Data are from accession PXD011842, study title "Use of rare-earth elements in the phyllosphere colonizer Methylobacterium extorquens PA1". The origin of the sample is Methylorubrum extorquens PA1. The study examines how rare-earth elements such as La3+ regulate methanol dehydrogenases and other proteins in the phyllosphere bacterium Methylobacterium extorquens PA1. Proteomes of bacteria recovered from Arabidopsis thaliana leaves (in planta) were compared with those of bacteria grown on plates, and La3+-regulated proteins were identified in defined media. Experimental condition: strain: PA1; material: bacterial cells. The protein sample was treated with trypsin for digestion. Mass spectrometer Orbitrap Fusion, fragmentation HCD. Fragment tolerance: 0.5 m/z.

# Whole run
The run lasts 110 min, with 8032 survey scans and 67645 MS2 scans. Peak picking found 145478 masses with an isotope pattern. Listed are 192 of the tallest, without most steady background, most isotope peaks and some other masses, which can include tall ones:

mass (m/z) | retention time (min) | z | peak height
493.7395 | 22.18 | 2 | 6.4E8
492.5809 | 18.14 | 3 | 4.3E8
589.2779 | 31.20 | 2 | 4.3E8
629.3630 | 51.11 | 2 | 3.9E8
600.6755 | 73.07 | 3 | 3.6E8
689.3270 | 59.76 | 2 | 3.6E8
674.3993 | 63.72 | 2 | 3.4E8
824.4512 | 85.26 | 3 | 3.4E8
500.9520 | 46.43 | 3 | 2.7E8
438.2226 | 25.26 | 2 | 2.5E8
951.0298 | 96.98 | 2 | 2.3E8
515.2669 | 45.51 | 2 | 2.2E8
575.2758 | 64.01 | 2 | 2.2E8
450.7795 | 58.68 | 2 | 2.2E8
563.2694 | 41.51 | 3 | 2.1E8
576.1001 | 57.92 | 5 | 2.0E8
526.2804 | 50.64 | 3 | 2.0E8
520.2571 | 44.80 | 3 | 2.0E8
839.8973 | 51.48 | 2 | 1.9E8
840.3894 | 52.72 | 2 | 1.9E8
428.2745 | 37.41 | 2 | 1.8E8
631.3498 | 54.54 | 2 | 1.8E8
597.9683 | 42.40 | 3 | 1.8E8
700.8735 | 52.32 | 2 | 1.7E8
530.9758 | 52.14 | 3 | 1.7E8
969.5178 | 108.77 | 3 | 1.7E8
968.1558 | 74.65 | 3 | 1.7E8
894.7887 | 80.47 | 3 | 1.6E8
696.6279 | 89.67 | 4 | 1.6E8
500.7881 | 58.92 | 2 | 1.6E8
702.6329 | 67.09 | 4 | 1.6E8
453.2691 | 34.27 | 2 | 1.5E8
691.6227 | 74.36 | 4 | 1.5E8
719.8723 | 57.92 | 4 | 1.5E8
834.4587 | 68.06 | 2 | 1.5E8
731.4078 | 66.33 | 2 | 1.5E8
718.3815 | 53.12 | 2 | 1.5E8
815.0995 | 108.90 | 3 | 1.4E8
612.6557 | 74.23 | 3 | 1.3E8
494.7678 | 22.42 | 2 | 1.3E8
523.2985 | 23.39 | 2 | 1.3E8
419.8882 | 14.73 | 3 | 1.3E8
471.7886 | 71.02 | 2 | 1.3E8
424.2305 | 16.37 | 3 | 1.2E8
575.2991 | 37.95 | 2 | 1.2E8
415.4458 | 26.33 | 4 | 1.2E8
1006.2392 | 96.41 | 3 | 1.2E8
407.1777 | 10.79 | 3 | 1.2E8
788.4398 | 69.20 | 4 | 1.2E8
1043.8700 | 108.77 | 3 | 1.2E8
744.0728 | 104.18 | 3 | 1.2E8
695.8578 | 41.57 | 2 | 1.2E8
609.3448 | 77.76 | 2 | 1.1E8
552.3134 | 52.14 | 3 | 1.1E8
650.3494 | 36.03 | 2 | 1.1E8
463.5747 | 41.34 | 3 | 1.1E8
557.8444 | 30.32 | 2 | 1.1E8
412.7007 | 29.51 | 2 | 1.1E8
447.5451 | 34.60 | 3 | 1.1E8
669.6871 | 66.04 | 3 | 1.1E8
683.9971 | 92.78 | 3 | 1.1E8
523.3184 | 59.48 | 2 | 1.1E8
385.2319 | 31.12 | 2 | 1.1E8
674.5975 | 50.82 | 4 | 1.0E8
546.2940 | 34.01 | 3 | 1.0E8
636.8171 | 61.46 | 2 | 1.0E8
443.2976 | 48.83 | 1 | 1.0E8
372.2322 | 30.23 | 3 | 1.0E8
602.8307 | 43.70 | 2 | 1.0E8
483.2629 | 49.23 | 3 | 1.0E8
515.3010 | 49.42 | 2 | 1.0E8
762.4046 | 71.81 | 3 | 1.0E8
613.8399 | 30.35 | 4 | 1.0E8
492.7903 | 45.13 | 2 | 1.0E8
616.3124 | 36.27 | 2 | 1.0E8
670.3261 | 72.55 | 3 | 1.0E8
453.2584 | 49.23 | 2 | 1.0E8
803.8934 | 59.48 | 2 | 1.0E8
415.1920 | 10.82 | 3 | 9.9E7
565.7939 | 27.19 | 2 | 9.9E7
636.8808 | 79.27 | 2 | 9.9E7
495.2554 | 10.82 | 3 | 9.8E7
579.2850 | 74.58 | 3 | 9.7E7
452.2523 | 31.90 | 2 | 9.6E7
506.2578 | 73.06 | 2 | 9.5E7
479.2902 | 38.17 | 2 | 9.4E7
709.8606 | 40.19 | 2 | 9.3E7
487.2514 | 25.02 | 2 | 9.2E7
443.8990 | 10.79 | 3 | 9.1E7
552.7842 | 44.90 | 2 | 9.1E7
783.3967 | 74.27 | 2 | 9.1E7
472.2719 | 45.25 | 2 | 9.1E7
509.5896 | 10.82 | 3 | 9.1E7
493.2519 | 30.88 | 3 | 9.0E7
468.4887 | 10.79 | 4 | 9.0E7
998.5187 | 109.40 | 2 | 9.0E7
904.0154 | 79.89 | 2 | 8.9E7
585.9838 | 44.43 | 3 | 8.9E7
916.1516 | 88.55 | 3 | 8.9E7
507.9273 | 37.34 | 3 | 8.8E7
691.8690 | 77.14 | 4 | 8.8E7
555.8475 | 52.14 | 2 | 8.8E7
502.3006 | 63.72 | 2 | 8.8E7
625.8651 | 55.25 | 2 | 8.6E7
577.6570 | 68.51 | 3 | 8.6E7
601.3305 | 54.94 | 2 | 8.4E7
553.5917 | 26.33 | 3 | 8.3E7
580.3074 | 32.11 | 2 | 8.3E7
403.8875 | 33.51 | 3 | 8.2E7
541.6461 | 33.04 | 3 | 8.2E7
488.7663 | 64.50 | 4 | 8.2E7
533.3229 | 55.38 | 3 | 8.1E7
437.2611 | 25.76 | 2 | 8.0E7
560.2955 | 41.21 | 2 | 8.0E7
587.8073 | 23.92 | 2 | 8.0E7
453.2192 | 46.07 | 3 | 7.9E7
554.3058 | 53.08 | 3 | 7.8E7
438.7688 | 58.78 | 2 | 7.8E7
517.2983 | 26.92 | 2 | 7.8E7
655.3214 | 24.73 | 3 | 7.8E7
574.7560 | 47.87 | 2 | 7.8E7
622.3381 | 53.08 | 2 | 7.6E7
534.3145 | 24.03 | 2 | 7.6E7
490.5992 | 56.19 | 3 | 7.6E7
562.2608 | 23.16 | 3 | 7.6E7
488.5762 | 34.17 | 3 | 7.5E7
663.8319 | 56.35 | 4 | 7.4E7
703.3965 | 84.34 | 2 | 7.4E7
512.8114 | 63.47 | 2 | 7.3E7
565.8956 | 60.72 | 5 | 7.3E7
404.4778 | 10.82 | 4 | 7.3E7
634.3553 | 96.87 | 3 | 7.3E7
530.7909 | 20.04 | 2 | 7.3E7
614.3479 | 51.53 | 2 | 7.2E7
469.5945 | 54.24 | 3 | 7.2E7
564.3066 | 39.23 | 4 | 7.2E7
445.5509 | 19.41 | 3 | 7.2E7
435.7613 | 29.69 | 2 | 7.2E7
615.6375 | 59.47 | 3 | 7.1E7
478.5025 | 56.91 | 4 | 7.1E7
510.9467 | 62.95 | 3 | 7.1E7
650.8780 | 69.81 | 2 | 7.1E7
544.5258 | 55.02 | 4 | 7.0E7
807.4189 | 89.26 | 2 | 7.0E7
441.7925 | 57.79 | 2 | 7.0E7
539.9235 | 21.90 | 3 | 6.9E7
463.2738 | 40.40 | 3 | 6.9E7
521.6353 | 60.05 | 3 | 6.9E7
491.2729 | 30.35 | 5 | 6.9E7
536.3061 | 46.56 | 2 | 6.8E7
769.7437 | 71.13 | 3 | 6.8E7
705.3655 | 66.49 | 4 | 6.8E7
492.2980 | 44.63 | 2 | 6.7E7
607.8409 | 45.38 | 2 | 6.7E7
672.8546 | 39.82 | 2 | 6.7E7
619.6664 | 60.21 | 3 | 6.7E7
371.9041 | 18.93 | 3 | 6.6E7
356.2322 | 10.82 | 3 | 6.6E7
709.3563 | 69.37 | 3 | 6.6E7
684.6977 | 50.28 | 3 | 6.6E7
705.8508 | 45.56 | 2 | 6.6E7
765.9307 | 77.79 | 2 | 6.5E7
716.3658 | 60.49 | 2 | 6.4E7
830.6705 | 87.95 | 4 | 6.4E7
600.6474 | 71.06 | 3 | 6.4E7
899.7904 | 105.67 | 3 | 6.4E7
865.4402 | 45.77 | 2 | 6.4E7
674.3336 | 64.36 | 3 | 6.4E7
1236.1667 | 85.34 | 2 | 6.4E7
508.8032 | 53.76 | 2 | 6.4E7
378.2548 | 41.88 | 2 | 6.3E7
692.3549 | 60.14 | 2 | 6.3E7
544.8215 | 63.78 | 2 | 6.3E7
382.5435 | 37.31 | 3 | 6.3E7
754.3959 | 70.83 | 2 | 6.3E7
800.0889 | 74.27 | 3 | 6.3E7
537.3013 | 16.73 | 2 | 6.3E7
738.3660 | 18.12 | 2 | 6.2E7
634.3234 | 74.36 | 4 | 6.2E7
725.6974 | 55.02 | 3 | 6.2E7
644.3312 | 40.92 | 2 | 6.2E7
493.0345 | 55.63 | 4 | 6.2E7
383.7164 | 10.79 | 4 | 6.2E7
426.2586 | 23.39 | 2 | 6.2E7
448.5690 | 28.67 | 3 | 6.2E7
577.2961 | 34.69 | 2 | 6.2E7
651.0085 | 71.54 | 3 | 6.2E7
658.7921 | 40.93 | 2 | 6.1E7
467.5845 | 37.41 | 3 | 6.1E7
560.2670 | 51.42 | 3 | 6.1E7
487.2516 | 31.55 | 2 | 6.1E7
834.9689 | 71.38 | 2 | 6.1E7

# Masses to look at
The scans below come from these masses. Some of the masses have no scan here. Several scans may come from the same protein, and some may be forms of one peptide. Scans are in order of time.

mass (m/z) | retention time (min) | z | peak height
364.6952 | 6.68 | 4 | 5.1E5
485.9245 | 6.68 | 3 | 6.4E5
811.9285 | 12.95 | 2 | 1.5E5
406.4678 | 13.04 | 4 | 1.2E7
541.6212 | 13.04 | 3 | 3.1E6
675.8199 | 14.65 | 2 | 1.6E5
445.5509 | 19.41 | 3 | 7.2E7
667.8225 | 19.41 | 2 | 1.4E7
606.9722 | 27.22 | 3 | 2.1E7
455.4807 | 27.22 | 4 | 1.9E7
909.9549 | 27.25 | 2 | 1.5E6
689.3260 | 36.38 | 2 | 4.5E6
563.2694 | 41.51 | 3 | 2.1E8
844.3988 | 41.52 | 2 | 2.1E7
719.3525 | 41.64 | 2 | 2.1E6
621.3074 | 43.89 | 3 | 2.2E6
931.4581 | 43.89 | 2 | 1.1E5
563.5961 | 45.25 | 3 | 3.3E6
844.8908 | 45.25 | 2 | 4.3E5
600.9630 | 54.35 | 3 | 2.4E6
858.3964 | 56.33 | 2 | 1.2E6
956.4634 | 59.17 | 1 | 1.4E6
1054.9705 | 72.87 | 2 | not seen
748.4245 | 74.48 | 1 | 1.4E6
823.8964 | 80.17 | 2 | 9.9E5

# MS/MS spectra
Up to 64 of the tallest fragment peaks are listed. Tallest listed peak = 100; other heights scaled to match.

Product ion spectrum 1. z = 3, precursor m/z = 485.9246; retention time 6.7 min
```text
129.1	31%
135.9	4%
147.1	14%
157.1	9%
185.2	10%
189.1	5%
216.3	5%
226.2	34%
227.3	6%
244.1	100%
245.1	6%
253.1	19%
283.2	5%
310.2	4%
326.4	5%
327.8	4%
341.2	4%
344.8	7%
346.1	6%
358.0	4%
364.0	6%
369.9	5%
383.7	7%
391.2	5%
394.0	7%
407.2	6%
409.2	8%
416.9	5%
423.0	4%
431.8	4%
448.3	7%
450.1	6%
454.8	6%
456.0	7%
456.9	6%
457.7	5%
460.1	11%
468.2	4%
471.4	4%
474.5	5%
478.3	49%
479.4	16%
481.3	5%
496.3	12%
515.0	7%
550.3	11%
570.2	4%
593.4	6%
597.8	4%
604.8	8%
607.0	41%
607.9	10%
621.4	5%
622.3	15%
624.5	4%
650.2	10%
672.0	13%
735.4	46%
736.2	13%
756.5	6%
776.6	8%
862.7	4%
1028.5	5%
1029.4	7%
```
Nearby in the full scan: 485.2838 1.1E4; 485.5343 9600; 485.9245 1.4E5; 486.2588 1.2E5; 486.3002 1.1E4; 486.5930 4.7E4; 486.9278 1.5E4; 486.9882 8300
Call: IAGSKYDPKHDPK
Confidence: secure, 99%
Source protein: Methanol dehydrogenase [cytochrome c] subunit 2 (mxaI, A0A2N9AL61, Methylorubrum extorquens)
Peaks accounted for:
ion	m/z
y2	244.1
y4-H2O	478.3
b7	735.4
b11++	607.0
y2-H2O	226.2
y1-H2O	129.1
y4-H2O iso1	479.4
y1	147.1
y12++	672.0
y4	496.3
b2	185.2
a2	157.1
b8++	416.9
y3-H2O	341.2
y5	624.5

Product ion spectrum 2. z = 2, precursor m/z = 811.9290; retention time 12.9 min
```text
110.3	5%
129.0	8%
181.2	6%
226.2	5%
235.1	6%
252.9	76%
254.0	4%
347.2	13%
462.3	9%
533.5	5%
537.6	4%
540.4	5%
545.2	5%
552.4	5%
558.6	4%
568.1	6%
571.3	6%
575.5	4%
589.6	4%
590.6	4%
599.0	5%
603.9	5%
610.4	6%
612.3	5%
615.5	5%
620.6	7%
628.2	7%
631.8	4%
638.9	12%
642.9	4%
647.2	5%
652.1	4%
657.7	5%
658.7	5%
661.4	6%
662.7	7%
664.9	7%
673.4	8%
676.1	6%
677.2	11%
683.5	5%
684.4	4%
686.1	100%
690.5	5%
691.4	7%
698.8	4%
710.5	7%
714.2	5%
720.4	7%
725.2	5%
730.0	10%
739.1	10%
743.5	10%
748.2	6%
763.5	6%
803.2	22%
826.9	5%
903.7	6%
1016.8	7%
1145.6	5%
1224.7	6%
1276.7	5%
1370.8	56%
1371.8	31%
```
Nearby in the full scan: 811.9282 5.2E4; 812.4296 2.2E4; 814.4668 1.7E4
Call: HDPKELNKQADSIK
Confidence: secure, 99%
Source protein: Methanol dehydrogenase [cytochrome c] subunit 2 (mxaI, A0A2N9AL61, Methylorubrum extorquens)
Peaks accounted for:
ion	m/z
y12++	686.1
b2	252.9
y12	1370.8
y12 iso1	1371.8
p-H2O++	803.2
y3	347.2
b11++	638.9
y12-H2O++	677.2
b13++	739.1
y13++	743.5
b13-H2O++	730.0
y4	462.3
b12-H2O++	673.4
y1-H2O	129.0
b6	720.4
y9	1016.8
b2-H2O	235.1
y8	903.7
y6	661.4
y10	1145.6
b11	1276.7

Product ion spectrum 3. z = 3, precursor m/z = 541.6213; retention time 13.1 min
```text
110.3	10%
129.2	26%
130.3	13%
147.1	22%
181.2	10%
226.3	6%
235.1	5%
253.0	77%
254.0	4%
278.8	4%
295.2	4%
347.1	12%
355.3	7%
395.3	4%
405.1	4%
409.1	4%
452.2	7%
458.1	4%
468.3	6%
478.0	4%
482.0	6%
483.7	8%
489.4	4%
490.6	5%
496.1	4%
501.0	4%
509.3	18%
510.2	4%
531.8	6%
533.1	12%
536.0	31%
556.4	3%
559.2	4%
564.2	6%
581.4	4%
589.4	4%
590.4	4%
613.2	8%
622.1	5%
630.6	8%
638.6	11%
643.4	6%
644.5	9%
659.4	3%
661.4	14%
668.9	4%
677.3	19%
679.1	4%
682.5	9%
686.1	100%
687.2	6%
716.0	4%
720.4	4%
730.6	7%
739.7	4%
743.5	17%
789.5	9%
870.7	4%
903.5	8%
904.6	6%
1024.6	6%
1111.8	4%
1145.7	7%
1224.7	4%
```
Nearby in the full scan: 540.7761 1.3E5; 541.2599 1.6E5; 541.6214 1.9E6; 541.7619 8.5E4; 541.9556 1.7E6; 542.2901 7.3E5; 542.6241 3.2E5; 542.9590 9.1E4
Same neutral mass as scan 2, in a different charge state and at about the same time. Recurring here: that scan's b6, b11++, y3, y6, y8, y10, y12++ and y13++.
Call: HDPKELNKQADSIK
Confidence: secure, 99%
Source protein: Methanol dehydrogenase [cytochrome c] subunit 2 (mxaI, A0A2N9AL61, Methylorubrum extorquens)
Peaks accounted for:
ion	m/z
y12++	686.1
b2	253.0
p-H2O+++	536.0
y1-H2O	129.2
y1	147.1
y12-NH3++ or y12-H2O++	677.3
y13++	743.5
y6	661.4
y5	533.1
y3	347.1
b11++	638.6
immonium H	110.3
y7	789.5
b12++	682.5
y8	903.5
y10	1145.7
b8++	482.0
y6-H2O	643.4
b2-H2O	235.1
y7++	395.3
b10++	581.4
b6	720.4

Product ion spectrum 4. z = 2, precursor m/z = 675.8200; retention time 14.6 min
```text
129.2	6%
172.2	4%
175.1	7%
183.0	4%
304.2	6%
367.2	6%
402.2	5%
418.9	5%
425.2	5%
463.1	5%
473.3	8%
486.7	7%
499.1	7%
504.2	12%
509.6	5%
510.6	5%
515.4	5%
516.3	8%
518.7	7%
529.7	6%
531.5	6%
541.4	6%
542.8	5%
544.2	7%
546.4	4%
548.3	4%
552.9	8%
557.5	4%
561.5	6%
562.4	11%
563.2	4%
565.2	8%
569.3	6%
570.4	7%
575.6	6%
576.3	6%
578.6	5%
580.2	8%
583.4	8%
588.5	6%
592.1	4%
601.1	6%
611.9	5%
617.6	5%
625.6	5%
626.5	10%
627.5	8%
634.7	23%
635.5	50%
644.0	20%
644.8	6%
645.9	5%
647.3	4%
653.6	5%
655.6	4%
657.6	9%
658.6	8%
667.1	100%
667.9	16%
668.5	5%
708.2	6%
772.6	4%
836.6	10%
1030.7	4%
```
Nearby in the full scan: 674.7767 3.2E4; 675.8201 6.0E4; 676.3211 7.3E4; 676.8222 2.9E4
Call: QADSIKQM(ox)EER
Confidence: secure, 99%
Source protein: Methanol dehydrogenase [cytochrome c] subunit 2 (mxaI, A0A2N9AL61, Methylorubrum extorquens)
Peaks accounted for:
ion	m/z
p-H2O++	667.1
y4-H2O	562.4
y6	836.6
y4	580.2
y1	175.1
y2	304.2
y5	708.2
b4	402.2
b5	515.4
b2-NH3	183.0
a2	172.2

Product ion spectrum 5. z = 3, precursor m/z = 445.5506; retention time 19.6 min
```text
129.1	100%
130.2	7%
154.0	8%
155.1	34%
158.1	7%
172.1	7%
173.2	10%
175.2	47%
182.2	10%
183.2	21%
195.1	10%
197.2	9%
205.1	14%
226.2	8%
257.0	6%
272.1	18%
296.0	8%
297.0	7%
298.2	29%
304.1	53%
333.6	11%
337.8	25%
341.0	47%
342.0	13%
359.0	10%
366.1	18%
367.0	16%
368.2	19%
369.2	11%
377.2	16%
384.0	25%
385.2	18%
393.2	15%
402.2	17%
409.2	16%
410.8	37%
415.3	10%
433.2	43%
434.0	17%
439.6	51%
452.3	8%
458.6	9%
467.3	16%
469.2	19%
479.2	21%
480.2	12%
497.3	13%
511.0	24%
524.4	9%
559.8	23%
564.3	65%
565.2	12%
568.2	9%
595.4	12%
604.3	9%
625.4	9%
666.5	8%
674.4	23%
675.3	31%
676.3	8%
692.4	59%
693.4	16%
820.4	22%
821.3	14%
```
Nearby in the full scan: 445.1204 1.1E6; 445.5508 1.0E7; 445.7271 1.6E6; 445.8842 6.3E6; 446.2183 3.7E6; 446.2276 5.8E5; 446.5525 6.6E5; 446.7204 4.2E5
Compared with scan 4, the neutral mass is about 16.00 Da lighter. Recurring here: that scan's b4, y1 and y2. Moved by the same mass: that scan's y4 to 564.3, y5 to 692.4, y6 to 820.4.
Call: QADSIKQMEER
Confidence: secure, 99%
Source protein: Methanol dehydrogenase [cytochrome c] subunit 2 (mxaI, A0A2N9AL61, Methylorubrum extorquens)
Peaks accounted for:
ion	m/z
y4	564.3
y5	692.4
y2	304.1
p-H2O+++	439.6
y1	175.2
y8+++	341.0
y3	433.2
y6++	410.8
y8++	511.0
y6	820.4
b4	402.2
y5 iso1	693.4
y7++	467.3
b7-H2O++	377.2
y6 iso1	821.3
b5-H2O	497.3
y4 iso1	565.2
y3-H2O	415.3
b2-H2O	182.2
b6-H2O	625.4
a2	172.1

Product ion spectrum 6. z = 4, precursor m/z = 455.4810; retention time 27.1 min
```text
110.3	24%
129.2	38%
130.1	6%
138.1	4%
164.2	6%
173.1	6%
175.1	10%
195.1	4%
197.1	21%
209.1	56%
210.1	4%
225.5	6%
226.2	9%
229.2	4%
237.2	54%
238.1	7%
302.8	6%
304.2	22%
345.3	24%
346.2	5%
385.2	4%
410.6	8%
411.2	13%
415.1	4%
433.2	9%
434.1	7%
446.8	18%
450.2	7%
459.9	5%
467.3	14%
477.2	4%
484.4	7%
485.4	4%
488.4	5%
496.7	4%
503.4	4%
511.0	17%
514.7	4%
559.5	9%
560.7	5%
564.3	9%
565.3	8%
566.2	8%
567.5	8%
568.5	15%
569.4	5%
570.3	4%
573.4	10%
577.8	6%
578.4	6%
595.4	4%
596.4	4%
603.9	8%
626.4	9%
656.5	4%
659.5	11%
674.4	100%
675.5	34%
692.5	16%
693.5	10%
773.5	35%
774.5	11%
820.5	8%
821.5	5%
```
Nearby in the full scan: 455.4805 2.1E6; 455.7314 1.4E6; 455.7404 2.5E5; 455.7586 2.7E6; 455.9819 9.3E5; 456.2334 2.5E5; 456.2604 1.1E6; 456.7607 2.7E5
Relative to scan 5, the neutral mass is about 484.26 Da heavier. Shared peaks include that scan's y1, y2, y3, y5, y6 and y8++.
Call: ELNKQADSIKQMEER
Confidence: secure, 99%
Source protein: Methanol dehydrogenase [cytochrome c] subunit 2 (mxaI, A0A2N9AL61, Methylorubrum extorquens)
Peaks accounted for:
ion	m/z
y5-H2O	674.4
y5-H2O iso1	675.5
y2	304.2
y8++	511.0
y5	692.5
y9++	568.5
y7++ or b4-H2O	467.3
y1	175.1
y4 or b10++	564.3
y9-H2O++	559.5
y3	433.2
y6	820.5
y10++	603.9
y6 iso1	821.5

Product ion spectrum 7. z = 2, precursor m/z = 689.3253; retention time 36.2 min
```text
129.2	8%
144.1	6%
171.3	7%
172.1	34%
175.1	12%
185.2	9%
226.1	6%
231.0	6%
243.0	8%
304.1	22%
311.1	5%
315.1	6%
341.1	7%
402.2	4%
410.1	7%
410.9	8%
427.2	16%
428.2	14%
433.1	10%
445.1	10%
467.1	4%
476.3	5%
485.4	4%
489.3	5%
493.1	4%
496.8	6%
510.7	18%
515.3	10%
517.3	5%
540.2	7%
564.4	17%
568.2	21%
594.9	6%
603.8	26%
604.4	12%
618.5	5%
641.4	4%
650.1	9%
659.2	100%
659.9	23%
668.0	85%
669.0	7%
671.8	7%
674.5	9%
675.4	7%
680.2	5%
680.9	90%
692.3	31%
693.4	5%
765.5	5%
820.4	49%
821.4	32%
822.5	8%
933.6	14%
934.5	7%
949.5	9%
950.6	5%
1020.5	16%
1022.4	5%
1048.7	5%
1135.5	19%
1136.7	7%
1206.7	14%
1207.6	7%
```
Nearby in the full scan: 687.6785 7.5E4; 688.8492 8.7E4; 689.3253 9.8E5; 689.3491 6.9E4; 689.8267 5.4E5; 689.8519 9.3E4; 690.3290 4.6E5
Compared with scan 5, the neutral mass is about 43.01 Da heavier. Recurring here: that scan's y1, y2, y3, y4, y5, y6, y6++ and y8++. Shifted by that mass: scan 5's b4 to 445.1.
Call: (carb)-QADSIKQMEER
Confidence: probable, 85%
Source protein: Methanol dehydrogenase [cytochrome c] subunit 2 (mxaI, A0A2N9AL61, Methylorubrum extorquens)
Peaks accounted for:
ion	m/z
y6	820.4
b1	172.1
y6 iso1	821.4
y5	692.3
y10++	603.8
y2	304.1
y9++	568.2
y9	1135.5
y8++	510.7
y4	564.4
y8	1020.5
b4-H2O	427.2
y10	1206.7
y7	933.6
y1	175.1
y3	433.1
b4	445.1
b2	243.0
y6++	410.9
y7 iso1	934.5
y9 iso1	1136.7
y10 iso1	1207.6
b3-NH3	341.1
b5-H2O	540.2
b2-NH3	226.1
a1	144.1
y5 iso1	693.4

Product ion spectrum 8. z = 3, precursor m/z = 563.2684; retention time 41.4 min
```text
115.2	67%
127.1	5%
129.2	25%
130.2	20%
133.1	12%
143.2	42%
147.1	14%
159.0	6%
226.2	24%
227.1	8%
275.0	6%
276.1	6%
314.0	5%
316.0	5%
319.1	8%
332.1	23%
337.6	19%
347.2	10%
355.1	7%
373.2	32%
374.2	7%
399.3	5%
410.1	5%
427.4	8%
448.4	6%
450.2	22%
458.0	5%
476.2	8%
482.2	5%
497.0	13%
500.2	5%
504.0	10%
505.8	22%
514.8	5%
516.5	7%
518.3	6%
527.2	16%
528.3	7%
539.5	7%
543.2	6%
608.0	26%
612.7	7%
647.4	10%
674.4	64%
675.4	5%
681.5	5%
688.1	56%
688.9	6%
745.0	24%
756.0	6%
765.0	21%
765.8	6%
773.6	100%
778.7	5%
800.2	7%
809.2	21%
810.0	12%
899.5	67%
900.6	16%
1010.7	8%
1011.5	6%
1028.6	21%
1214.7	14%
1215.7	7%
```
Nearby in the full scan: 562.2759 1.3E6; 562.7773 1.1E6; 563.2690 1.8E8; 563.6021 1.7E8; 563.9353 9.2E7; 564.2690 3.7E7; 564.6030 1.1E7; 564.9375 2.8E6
Call: AAGNC(cam)WEPKPGFPEK
Confidence: secure, 99%
Source protein: Methanol dehydrogenase [cytochrome c] subunit 2 (mxaI, A0A2N9AL61, Methylorubrum extorquens)
Peaks accounted for:
ion	m/z
y13++	773.6
y8	899.5
a2	115.2
y6	674.4
y11++	688.1
b2	143.2
y3	373.2
y10++	608.0
y1-H2O	129.2
y12++	745.0
y8++	450.2
y9-H2O++	505.8
y14++	809.2
y9	1028.6
y8 iso1	900.6
y1	147.1
y10	1214.7
y12+++	497.0
y10 iso1	1215.7
y3 iso1	374.2
immonium W	159.0
y6 iso1	675.4
y9++	514.8

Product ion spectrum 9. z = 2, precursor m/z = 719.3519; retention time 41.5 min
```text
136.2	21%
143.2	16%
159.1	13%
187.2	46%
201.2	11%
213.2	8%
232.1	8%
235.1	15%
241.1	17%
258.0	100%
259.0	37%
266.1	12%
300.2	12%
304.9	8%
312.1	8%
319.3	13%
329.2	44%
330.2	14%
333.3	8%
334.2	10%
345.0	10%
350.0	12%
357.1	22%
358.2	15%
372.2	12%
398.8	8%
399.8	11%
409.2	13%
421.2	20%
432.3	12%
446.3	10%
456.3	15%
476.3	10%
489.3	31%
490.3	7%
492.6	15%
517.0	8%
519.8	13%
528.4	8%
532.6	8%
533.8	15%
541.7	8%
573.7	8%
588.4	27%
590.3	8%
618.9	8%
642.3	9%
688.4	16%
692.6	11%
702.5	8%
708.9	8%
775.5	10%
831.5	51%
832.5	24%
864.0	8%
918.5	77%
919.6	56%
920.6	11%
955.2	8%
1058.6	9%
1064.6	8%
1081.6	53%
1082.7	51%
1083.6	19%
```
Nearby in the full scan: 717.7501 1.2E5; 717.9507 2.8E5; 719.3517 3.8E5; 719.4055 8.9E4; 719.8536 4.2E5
Call: GEAVYSGGEVGISGR
Confidence: secure, 99%
Source protein: Large exoprotein involved in heme utilization or adhesion (BK022_13310, A0A1S1P5E8, Methylorubrum extorquens)
Peaks accounted for:
ion	m/z
b3	258.0
y10	918.5
y10 iso1	919.6
y11	1081.6
y9	831.5
b2	187.2
a4	329.2
y5	489.3
y6	588.4
y9 iso1	832.5
b4	357.1
immonium Y	136.2
y3	319.3
a2	159.1
y4	432.3
y2	232.1
b6-NH3	590.3
y11-NH3	1064.6
y5 iso1	490.3

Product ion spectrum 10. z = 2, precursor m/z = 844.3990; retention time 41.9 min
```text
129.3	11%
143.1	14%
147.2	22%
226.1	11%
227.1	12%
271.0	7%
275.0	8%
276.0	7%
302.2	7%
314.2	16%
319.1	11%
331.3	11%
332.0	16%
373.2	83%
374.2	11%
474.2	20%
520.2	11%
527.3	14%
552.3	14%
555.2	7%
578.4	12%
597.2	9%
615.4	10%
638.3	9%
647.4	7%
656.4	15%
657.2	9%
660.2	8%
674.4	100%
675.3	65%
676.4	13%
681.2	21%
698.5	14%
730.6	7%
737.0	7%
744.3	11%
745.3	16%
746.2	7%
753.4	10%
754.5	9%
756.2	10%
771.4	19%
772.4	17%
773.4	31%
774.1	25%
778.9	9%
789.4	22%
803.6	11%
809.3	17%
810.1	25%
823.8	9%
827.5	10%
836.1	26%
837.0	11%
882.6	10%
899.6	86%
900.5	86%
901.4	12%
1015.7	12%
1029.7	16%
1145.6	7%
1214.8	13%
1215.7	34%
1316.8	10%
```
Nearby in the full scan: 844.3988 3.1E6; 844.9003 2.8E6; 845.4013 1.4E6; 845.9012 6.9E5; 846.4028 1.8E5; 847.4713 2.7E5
Same neutral mass as scan 8, in a different charge state and at about the same time. Shared peaks include that scan's b2, y1, y3, y6, y8, y10 and y13++.
Call: AAGNC(cam)WEPKPGFPEK
Confidence: secure, 99%
Source protein: Methanol dehydrogenase [cytochrome c] subunit 2 (mxaI, A0A2N9AL61, Methylorubrum extorquens)
Peaks accounted for:
ion	m/z
y6	674.4
y8	899.6
y3	373.2
y13++	773.4
y1	147.2
b7	789.4
b5	474.2
b14++ or b7-H2O	771.4
b4	314.2
y6-H2O	656.4
b2	143.1
y10	1214.8
y4	520.2
y3 iso1	374.2
b6	660.2

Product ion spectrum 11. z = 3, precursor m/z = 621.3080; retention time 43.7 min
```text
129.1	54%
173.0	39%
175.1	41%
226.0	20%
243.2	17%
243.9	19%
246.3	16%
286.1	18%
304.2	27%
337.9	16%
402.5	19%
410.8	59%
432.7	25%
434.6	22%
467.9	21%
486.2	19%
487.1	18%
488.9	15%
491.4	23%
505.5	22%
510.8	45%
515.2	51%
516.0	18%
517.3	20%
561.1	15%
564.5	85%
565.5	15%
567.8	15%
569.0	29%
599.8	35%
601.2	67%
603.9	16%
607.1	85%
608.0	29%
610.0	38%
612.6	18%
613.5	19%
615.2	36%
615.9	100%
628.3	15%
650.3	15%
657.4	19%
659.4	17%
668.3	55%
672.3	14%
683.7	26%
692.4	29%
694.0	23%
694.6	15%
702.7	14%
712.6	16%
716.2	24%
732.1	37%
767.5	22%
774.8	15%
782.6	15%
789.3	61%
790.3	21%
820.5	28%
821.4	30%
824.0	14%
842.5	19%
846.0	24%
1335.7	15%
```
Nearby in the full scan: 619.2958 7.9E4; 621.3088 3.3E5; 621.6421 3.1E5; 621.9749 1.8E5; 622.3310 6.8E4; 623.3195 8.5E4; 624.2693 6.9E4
Relative to scan 6, this peptide measures about 43.01 Da heavier. Recurring here: that scan's y1, y2, y5, y6, y8++ and y10++.
Call: (carb)-ELNKQADSIKQMEER
Confidence: probable, 85%
Source protein: Methanol dehydrogenase [cytochrome c] subunit 2 (mxaI, A0A2N9AL61, Methylorubrum extorquens)
Peaks accounted for:
ion	m/z
y4	564.5
y13++	789.3
y6++	410.8
y11++	668.3
y8++	510.8
y1	175.1
b1	173.0
y12++	732.1
y5	692.4
y6	820.5
y2	304.2
b7	842.5
b2	286.1
y10++	603.9
y4 iso1	565.5
b11++	650.3

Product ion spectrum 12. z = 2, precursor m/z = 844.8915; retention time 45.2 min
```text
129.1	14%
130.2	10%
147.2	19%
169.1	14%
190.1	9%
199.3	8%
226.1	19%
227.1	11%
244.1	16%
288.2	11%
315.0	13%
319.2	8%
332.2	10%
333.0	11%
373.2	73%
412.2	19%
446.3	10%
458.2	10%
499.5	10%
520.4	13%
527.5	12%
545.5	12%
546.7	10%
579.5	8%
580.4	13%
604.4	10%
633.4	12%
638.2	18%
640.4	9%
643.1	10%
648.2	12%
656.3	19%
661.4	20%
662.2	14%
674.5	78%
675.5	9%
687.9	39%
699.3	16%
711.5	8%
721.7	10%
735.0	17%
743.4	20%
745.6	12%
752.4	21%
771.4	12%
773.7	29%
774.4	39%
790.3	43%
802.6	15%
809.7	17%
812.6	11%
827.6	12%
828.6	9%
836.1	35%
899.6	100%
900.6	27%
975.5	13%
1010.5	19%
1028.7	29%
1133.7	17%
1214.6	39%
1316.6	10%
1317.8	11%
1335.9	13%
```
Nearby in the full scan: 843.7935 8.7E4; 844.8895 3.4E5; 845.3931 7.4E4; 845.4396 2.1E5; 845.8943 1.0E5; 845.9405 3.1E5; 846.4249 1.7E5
Against scan 10, the neutral mass is about 0.98 Da heavier. The peaks in common include that scan's y1, y3, y4, y6, y8 and y10.
Call: AAGN(deam)C(cam)WEPKPGFPEK
Confidence: secure, 98%
Source protein: Methanol dehydrogenase [cytochrome c] subunit 2 (mxaI, A0A2N9AL61, Methylorubrum extorquens)
Peaks accounted for:
ion	m/z
y8	899.6
y6	674.5
y3	373.2
b7	790.3
y10	1214.6
y11++	687.9
p-H2O++	836.1
y9	1028.7
y8 iso1	900.6
b6	661.4
y1	147.2
y14++	809.7
y7	802.6
y1-H2O	129.1
y4	520.4
y12++	745.6
a6	633.4
b5-NH3	458.2
b12	1316.6
y6 iso1	675.5

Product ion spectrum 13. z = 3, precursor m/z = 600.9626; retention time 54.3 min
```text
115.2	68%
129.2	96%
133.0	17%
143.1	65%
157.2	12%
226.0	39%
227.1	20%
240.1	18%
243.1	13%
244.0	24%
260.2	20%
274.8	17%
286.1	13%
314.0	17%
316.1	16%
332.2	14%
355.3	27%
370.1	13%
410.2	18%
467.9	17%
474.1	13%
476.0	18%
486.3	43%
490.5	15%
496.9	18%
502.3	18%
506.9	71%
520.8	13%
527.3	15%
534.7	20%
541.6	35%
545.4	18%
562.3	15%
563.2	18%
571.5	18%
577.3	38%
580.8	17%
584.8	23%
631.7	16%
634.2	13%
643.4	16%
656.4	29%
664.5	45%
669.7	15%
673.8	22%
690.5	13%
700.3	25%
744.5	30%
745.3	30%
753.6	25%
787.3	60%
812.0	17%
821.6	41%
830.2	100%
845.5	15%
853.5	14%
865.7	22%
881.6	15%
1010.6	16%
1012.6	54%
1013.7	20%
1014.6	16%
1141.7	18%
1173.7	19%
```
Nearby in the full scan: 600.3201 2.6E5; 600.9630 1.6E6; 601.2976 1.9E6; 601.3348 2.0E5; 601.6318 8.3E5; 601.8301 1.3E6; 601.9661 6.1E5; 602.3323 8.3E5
Against scan 10, this peptide measures about 113.08 Da heavier. The peaks in common include that scan's b2, b4 and b5. Moved by the same mass, divided by the ion's charge: that scan's y1 to 260.2 (y2 here), y3 to 486.3 (y4 here), y6 to 787.3 (y7 here), y8 to 1012.6 (y9 here), y13++ to 830.2 (y14++ here).
Call: AAGNC(cam)WEPKPGFPEKI
Confidence: secure, 99%
Source protein: Methanol dehydrogenase [cytochrome c] subunit 2 (mxaI, A0A2N9AL61, Methylorubrum extorquens)
Peaks accounted for:
ion	m/z
y14++	830.2
y9++	506.9
a2	115.2
b2	143.1
y7	787.3
y9	1012.6
y11++	664.5
y4	486.3
y15+++	577.3
y12++	744.5
b11++	584.8
y15++	865.7
y9 iso1	1013.7
y2	260.2
y12+++	496.9
y10++	571.5
y10	1141.7
b4	314.0
b5	474.1
y6	690.5

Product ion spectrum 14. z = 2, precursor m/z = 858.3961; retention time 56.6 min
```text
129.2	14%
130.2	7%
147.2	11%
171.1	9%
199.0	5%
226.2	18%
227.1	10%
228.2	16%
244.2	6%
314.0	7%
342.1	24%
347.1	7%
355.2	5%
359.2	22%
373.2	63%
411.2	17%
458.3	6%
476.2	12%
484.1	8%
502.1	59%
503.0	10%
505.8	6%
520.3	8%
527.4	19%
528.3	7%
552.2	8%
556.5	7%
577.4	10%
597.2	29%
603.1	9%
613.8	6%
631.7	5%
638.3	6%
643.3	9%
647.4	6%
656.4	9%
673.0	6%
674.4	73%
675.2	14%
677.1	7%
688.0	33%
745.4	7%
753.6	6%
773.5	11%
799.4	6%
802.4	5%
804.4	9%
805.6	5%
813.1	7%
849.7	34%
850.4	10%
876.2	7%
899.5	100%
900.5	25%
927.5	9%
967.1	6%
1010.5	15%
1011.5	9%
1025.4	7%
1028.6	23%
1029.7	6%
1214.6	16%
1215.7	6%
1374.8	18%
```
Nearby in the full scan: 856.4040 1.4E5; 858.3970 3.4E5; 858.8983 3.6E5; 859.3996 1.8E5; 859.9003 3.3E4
Compared with scan 10, this peptide measures about 27.99 Da heavier. Shared peaks include scan 10's y1, y3, y4, y6, y8, y10 and y13++. Moved by the same mass: scan 10's b2 to 171.1, b4 to 342.1, b5 to 502.1.
Call: (fo)-AAGNC(cam)WEPKPGFPEK
Confidence: probable, 90%
Source protein: Methanol dehydrogenase [cytochrome c] subunit 2 (mxaI, A0A2N9AL61, Methylorubrum extorquens)
Peaks accounted for:
ion	m/z
y8	899.5
y6	674.4
y3	373.2
b5	502.1
p-H2O++	849.7
y11++	688.0
y8 iso1	900.5
b4	342.1
y9	1028.6
y11	1374.8
b3	228.2
y10	1214.6
y9-H2O	1010.5
y1-H2O	129.2
y6 iso1	675.2
y13++	773.5
y1	147.2
b5 iso1	503.0
y5	577.4
y6-H2O	656.4
b2	171.1
b5-H2O	484.1
y4	520.3
b9-NH3	1025.4
y9-H2O++	505.8
y9 iso1	1029.7
y10 iso1	1215.7
b7-H2O	799.4
y3-H2O	355.2
y7	802.4

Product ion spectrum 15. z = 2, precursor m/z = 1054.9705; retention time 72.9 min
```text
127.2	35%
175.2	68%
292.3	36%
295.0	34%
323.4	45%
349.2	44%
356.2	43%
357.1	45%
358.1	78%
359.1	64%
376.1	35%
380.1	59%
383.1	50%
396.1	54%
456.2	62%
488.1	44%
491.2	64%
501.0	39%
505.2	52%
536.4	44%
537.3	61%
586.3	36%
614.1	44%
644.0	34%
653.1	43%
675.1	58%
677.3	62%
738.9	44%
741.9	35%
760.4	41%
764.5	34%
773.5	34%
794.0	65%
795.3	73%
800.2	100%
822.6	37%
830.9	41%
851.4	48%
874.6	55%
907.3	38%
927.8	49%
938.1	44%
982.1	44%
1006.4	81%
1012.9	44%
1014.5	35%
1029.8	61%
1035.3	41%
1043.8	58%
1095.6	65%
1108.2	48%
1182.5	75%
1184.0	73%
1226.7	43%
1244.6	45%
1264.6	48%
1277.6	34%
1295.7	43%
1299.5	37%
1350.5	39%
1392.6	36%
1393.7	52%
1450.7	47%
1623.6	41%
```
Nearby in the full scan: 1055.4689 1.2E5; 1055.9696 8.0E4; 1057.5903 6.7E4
Call: WSTLGDGPISC(cam)NGSWNAMR
Confidence: secure, 99%
Source protein: Large exoprotein involved in heme utilization or adhesion (BK022_13310, A0A1S1P5E8, Methylorubrum extorquens)
Peaks accounted for:
ion	m/z
y10	1182.5
y1	175.2
y9	1095.6
y4	491.2
y5	677.3
b3-H2O	357.1
y11	1295.7
y12	1392.6
b10	1014.5
y6	764.5

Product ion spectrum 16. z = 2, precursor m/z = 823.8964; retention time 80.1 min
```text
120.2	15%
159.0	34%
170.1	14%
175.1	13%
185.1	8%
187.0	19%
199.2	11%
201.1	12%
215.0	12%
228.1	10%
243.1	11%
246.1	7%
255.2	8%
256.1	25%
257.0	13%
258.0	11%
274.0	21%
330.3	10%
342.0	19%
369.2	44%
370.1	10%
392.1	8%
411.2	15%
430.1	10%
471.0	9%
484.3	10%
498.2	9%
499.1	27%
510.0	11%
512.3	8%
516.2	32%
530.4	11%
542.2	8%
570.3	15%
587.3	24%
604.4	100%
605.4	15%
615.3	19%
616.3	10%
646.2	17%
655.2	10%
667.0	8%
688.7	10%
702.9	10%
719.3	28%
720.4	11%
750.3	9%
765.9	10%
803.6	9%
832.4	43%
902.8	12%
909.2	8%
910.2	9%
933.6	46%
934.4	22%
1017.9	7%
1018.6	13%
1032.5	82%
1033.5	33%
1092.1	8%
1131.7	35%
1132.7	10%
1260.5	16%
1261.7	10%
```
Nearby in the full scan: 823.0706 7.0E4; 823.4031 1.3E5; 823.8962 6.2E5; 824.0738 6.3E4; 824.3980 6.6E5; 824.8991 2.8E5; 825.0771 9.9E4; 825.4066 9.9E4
Call: WSIEVVTLDGPC(cam)DR
Confidence: secure, 99%
Source protein: Large exoprotein involved in heme utilization or adhesion (BK022_13310, A0A1S1P5E8, Methylorubrum extorquens)
Peaks accounted for:
ion	m/z
y5	604.4
y9	1032.5
y8	933.6
b3-H2O	369.2
y7	832.4
y10	1131.7
y9 iso1	1033.5
b4	516.2
y6	719.3
b2-H2O	256.1
a5 or y5-NH3	587.3
y8 iso1	934.4
b2	274.0
b5	615.3
y11	1260.5
y5 iso1	605.4
y1	175.1
y6 iso1	720.4
b3-H2O iso1	370.1
b5 iso1	616.3
y10 iso1	1132.7
b4-H2O	498.2
a2	246.1

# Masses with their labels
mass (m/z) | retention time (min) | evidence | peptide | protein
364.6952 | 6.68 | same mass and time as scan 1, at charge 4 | IAGSKYDPKHDPK | mxaI
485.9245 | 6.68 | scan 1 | IAGSKYDPKHDPK | mxaI
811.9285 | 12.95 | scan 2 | HDPKELNKQADSIK | mxaI
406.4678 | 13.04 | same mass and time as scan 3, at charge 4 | HDPKELNKQADSIK | mxaI
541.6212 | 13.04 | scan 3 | HDPKELNKQADSIK | mxaI
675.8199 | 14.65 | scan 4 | QADSIKQM(ox)EER | mxaI
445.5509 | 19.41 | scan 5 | QADSIKQMEER | mxaI
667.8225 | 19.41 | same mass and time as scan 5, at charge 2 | QADSIKQMEER | mxaI
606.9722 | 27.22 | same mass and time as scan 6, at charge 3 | ELNKQADSIKQMEER | mxaI
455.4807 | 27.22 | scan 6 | ELNKQADSIKQMEER | mxaI
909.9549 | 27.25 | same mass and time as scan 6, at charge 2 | ELNKQADSIKQMEER | mxaI
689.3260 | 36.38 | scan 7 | (carb)-QADSIKQMEER | mxaI
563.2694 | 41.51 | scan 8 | AAGNC(cam)WEPKPGFPEK | mxaI
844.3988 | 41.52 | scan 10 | AAGNC(cam)WEPKPGFPEK | mxaI
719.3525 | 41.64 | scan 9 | GEAVYSGGEVGISGR | Large exoprotein involved in heme utilization or adhesion (A0A1S1P5E8)
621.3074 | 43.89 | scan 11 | (carb)-ELNKQADSIKQMEER | mxaI
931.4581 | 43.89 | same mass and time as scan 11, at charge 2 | (carb)-ELNKQADSIKQMEER | mxaI
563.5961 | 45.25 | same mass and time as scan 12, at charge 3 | AAGN(deam)C(cam)WEPKPGFPEK | mxaI
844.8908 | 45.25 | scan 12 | AAGN(deam)C(cam)WEPKPGFPEK | mxaI
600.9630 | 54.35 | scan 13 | AAGNC(cam)WEPKPGFPEKI | mxaI
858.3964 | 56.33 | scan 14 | (fo)-AAGNC(cam)WEPKPGFPEK | mxaI
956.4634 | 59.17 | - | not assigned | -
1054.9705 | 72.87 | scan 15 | WSTLGDGPISC(cam)NGSWNAMR | Large exoprotein involved in heme utilization or adhesion (A0A1S1P5E8)
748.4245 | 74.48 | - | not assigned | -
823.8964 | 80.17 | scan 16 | WSIEVVTLDGPC(cam)DR | Large exoprotein involved in heme utilization or adhesion (A0A1S1P5E8)

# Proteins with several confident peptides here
- Scans 1, 2, 3, 4, 5, 6, 7, 8, 10, 11, 12, 13 and 14: 6 peptides of Methanol dehydrogenase [cytochrome c] subunit 2 (mxaI, A0A2N9AL61, Methylorubrum extorquens). These scans cover residues 30-72 of its 96 residues.
- Scans 9, 15 and 16: 3 peptides of Large exoprotein involved in heme utilization or adhesion (BK022_13310, A0A1S1P5E8, Methylorubrum extorquens). These scans cover residues 38-51, 62-76 and 110-128 of its 130 residues.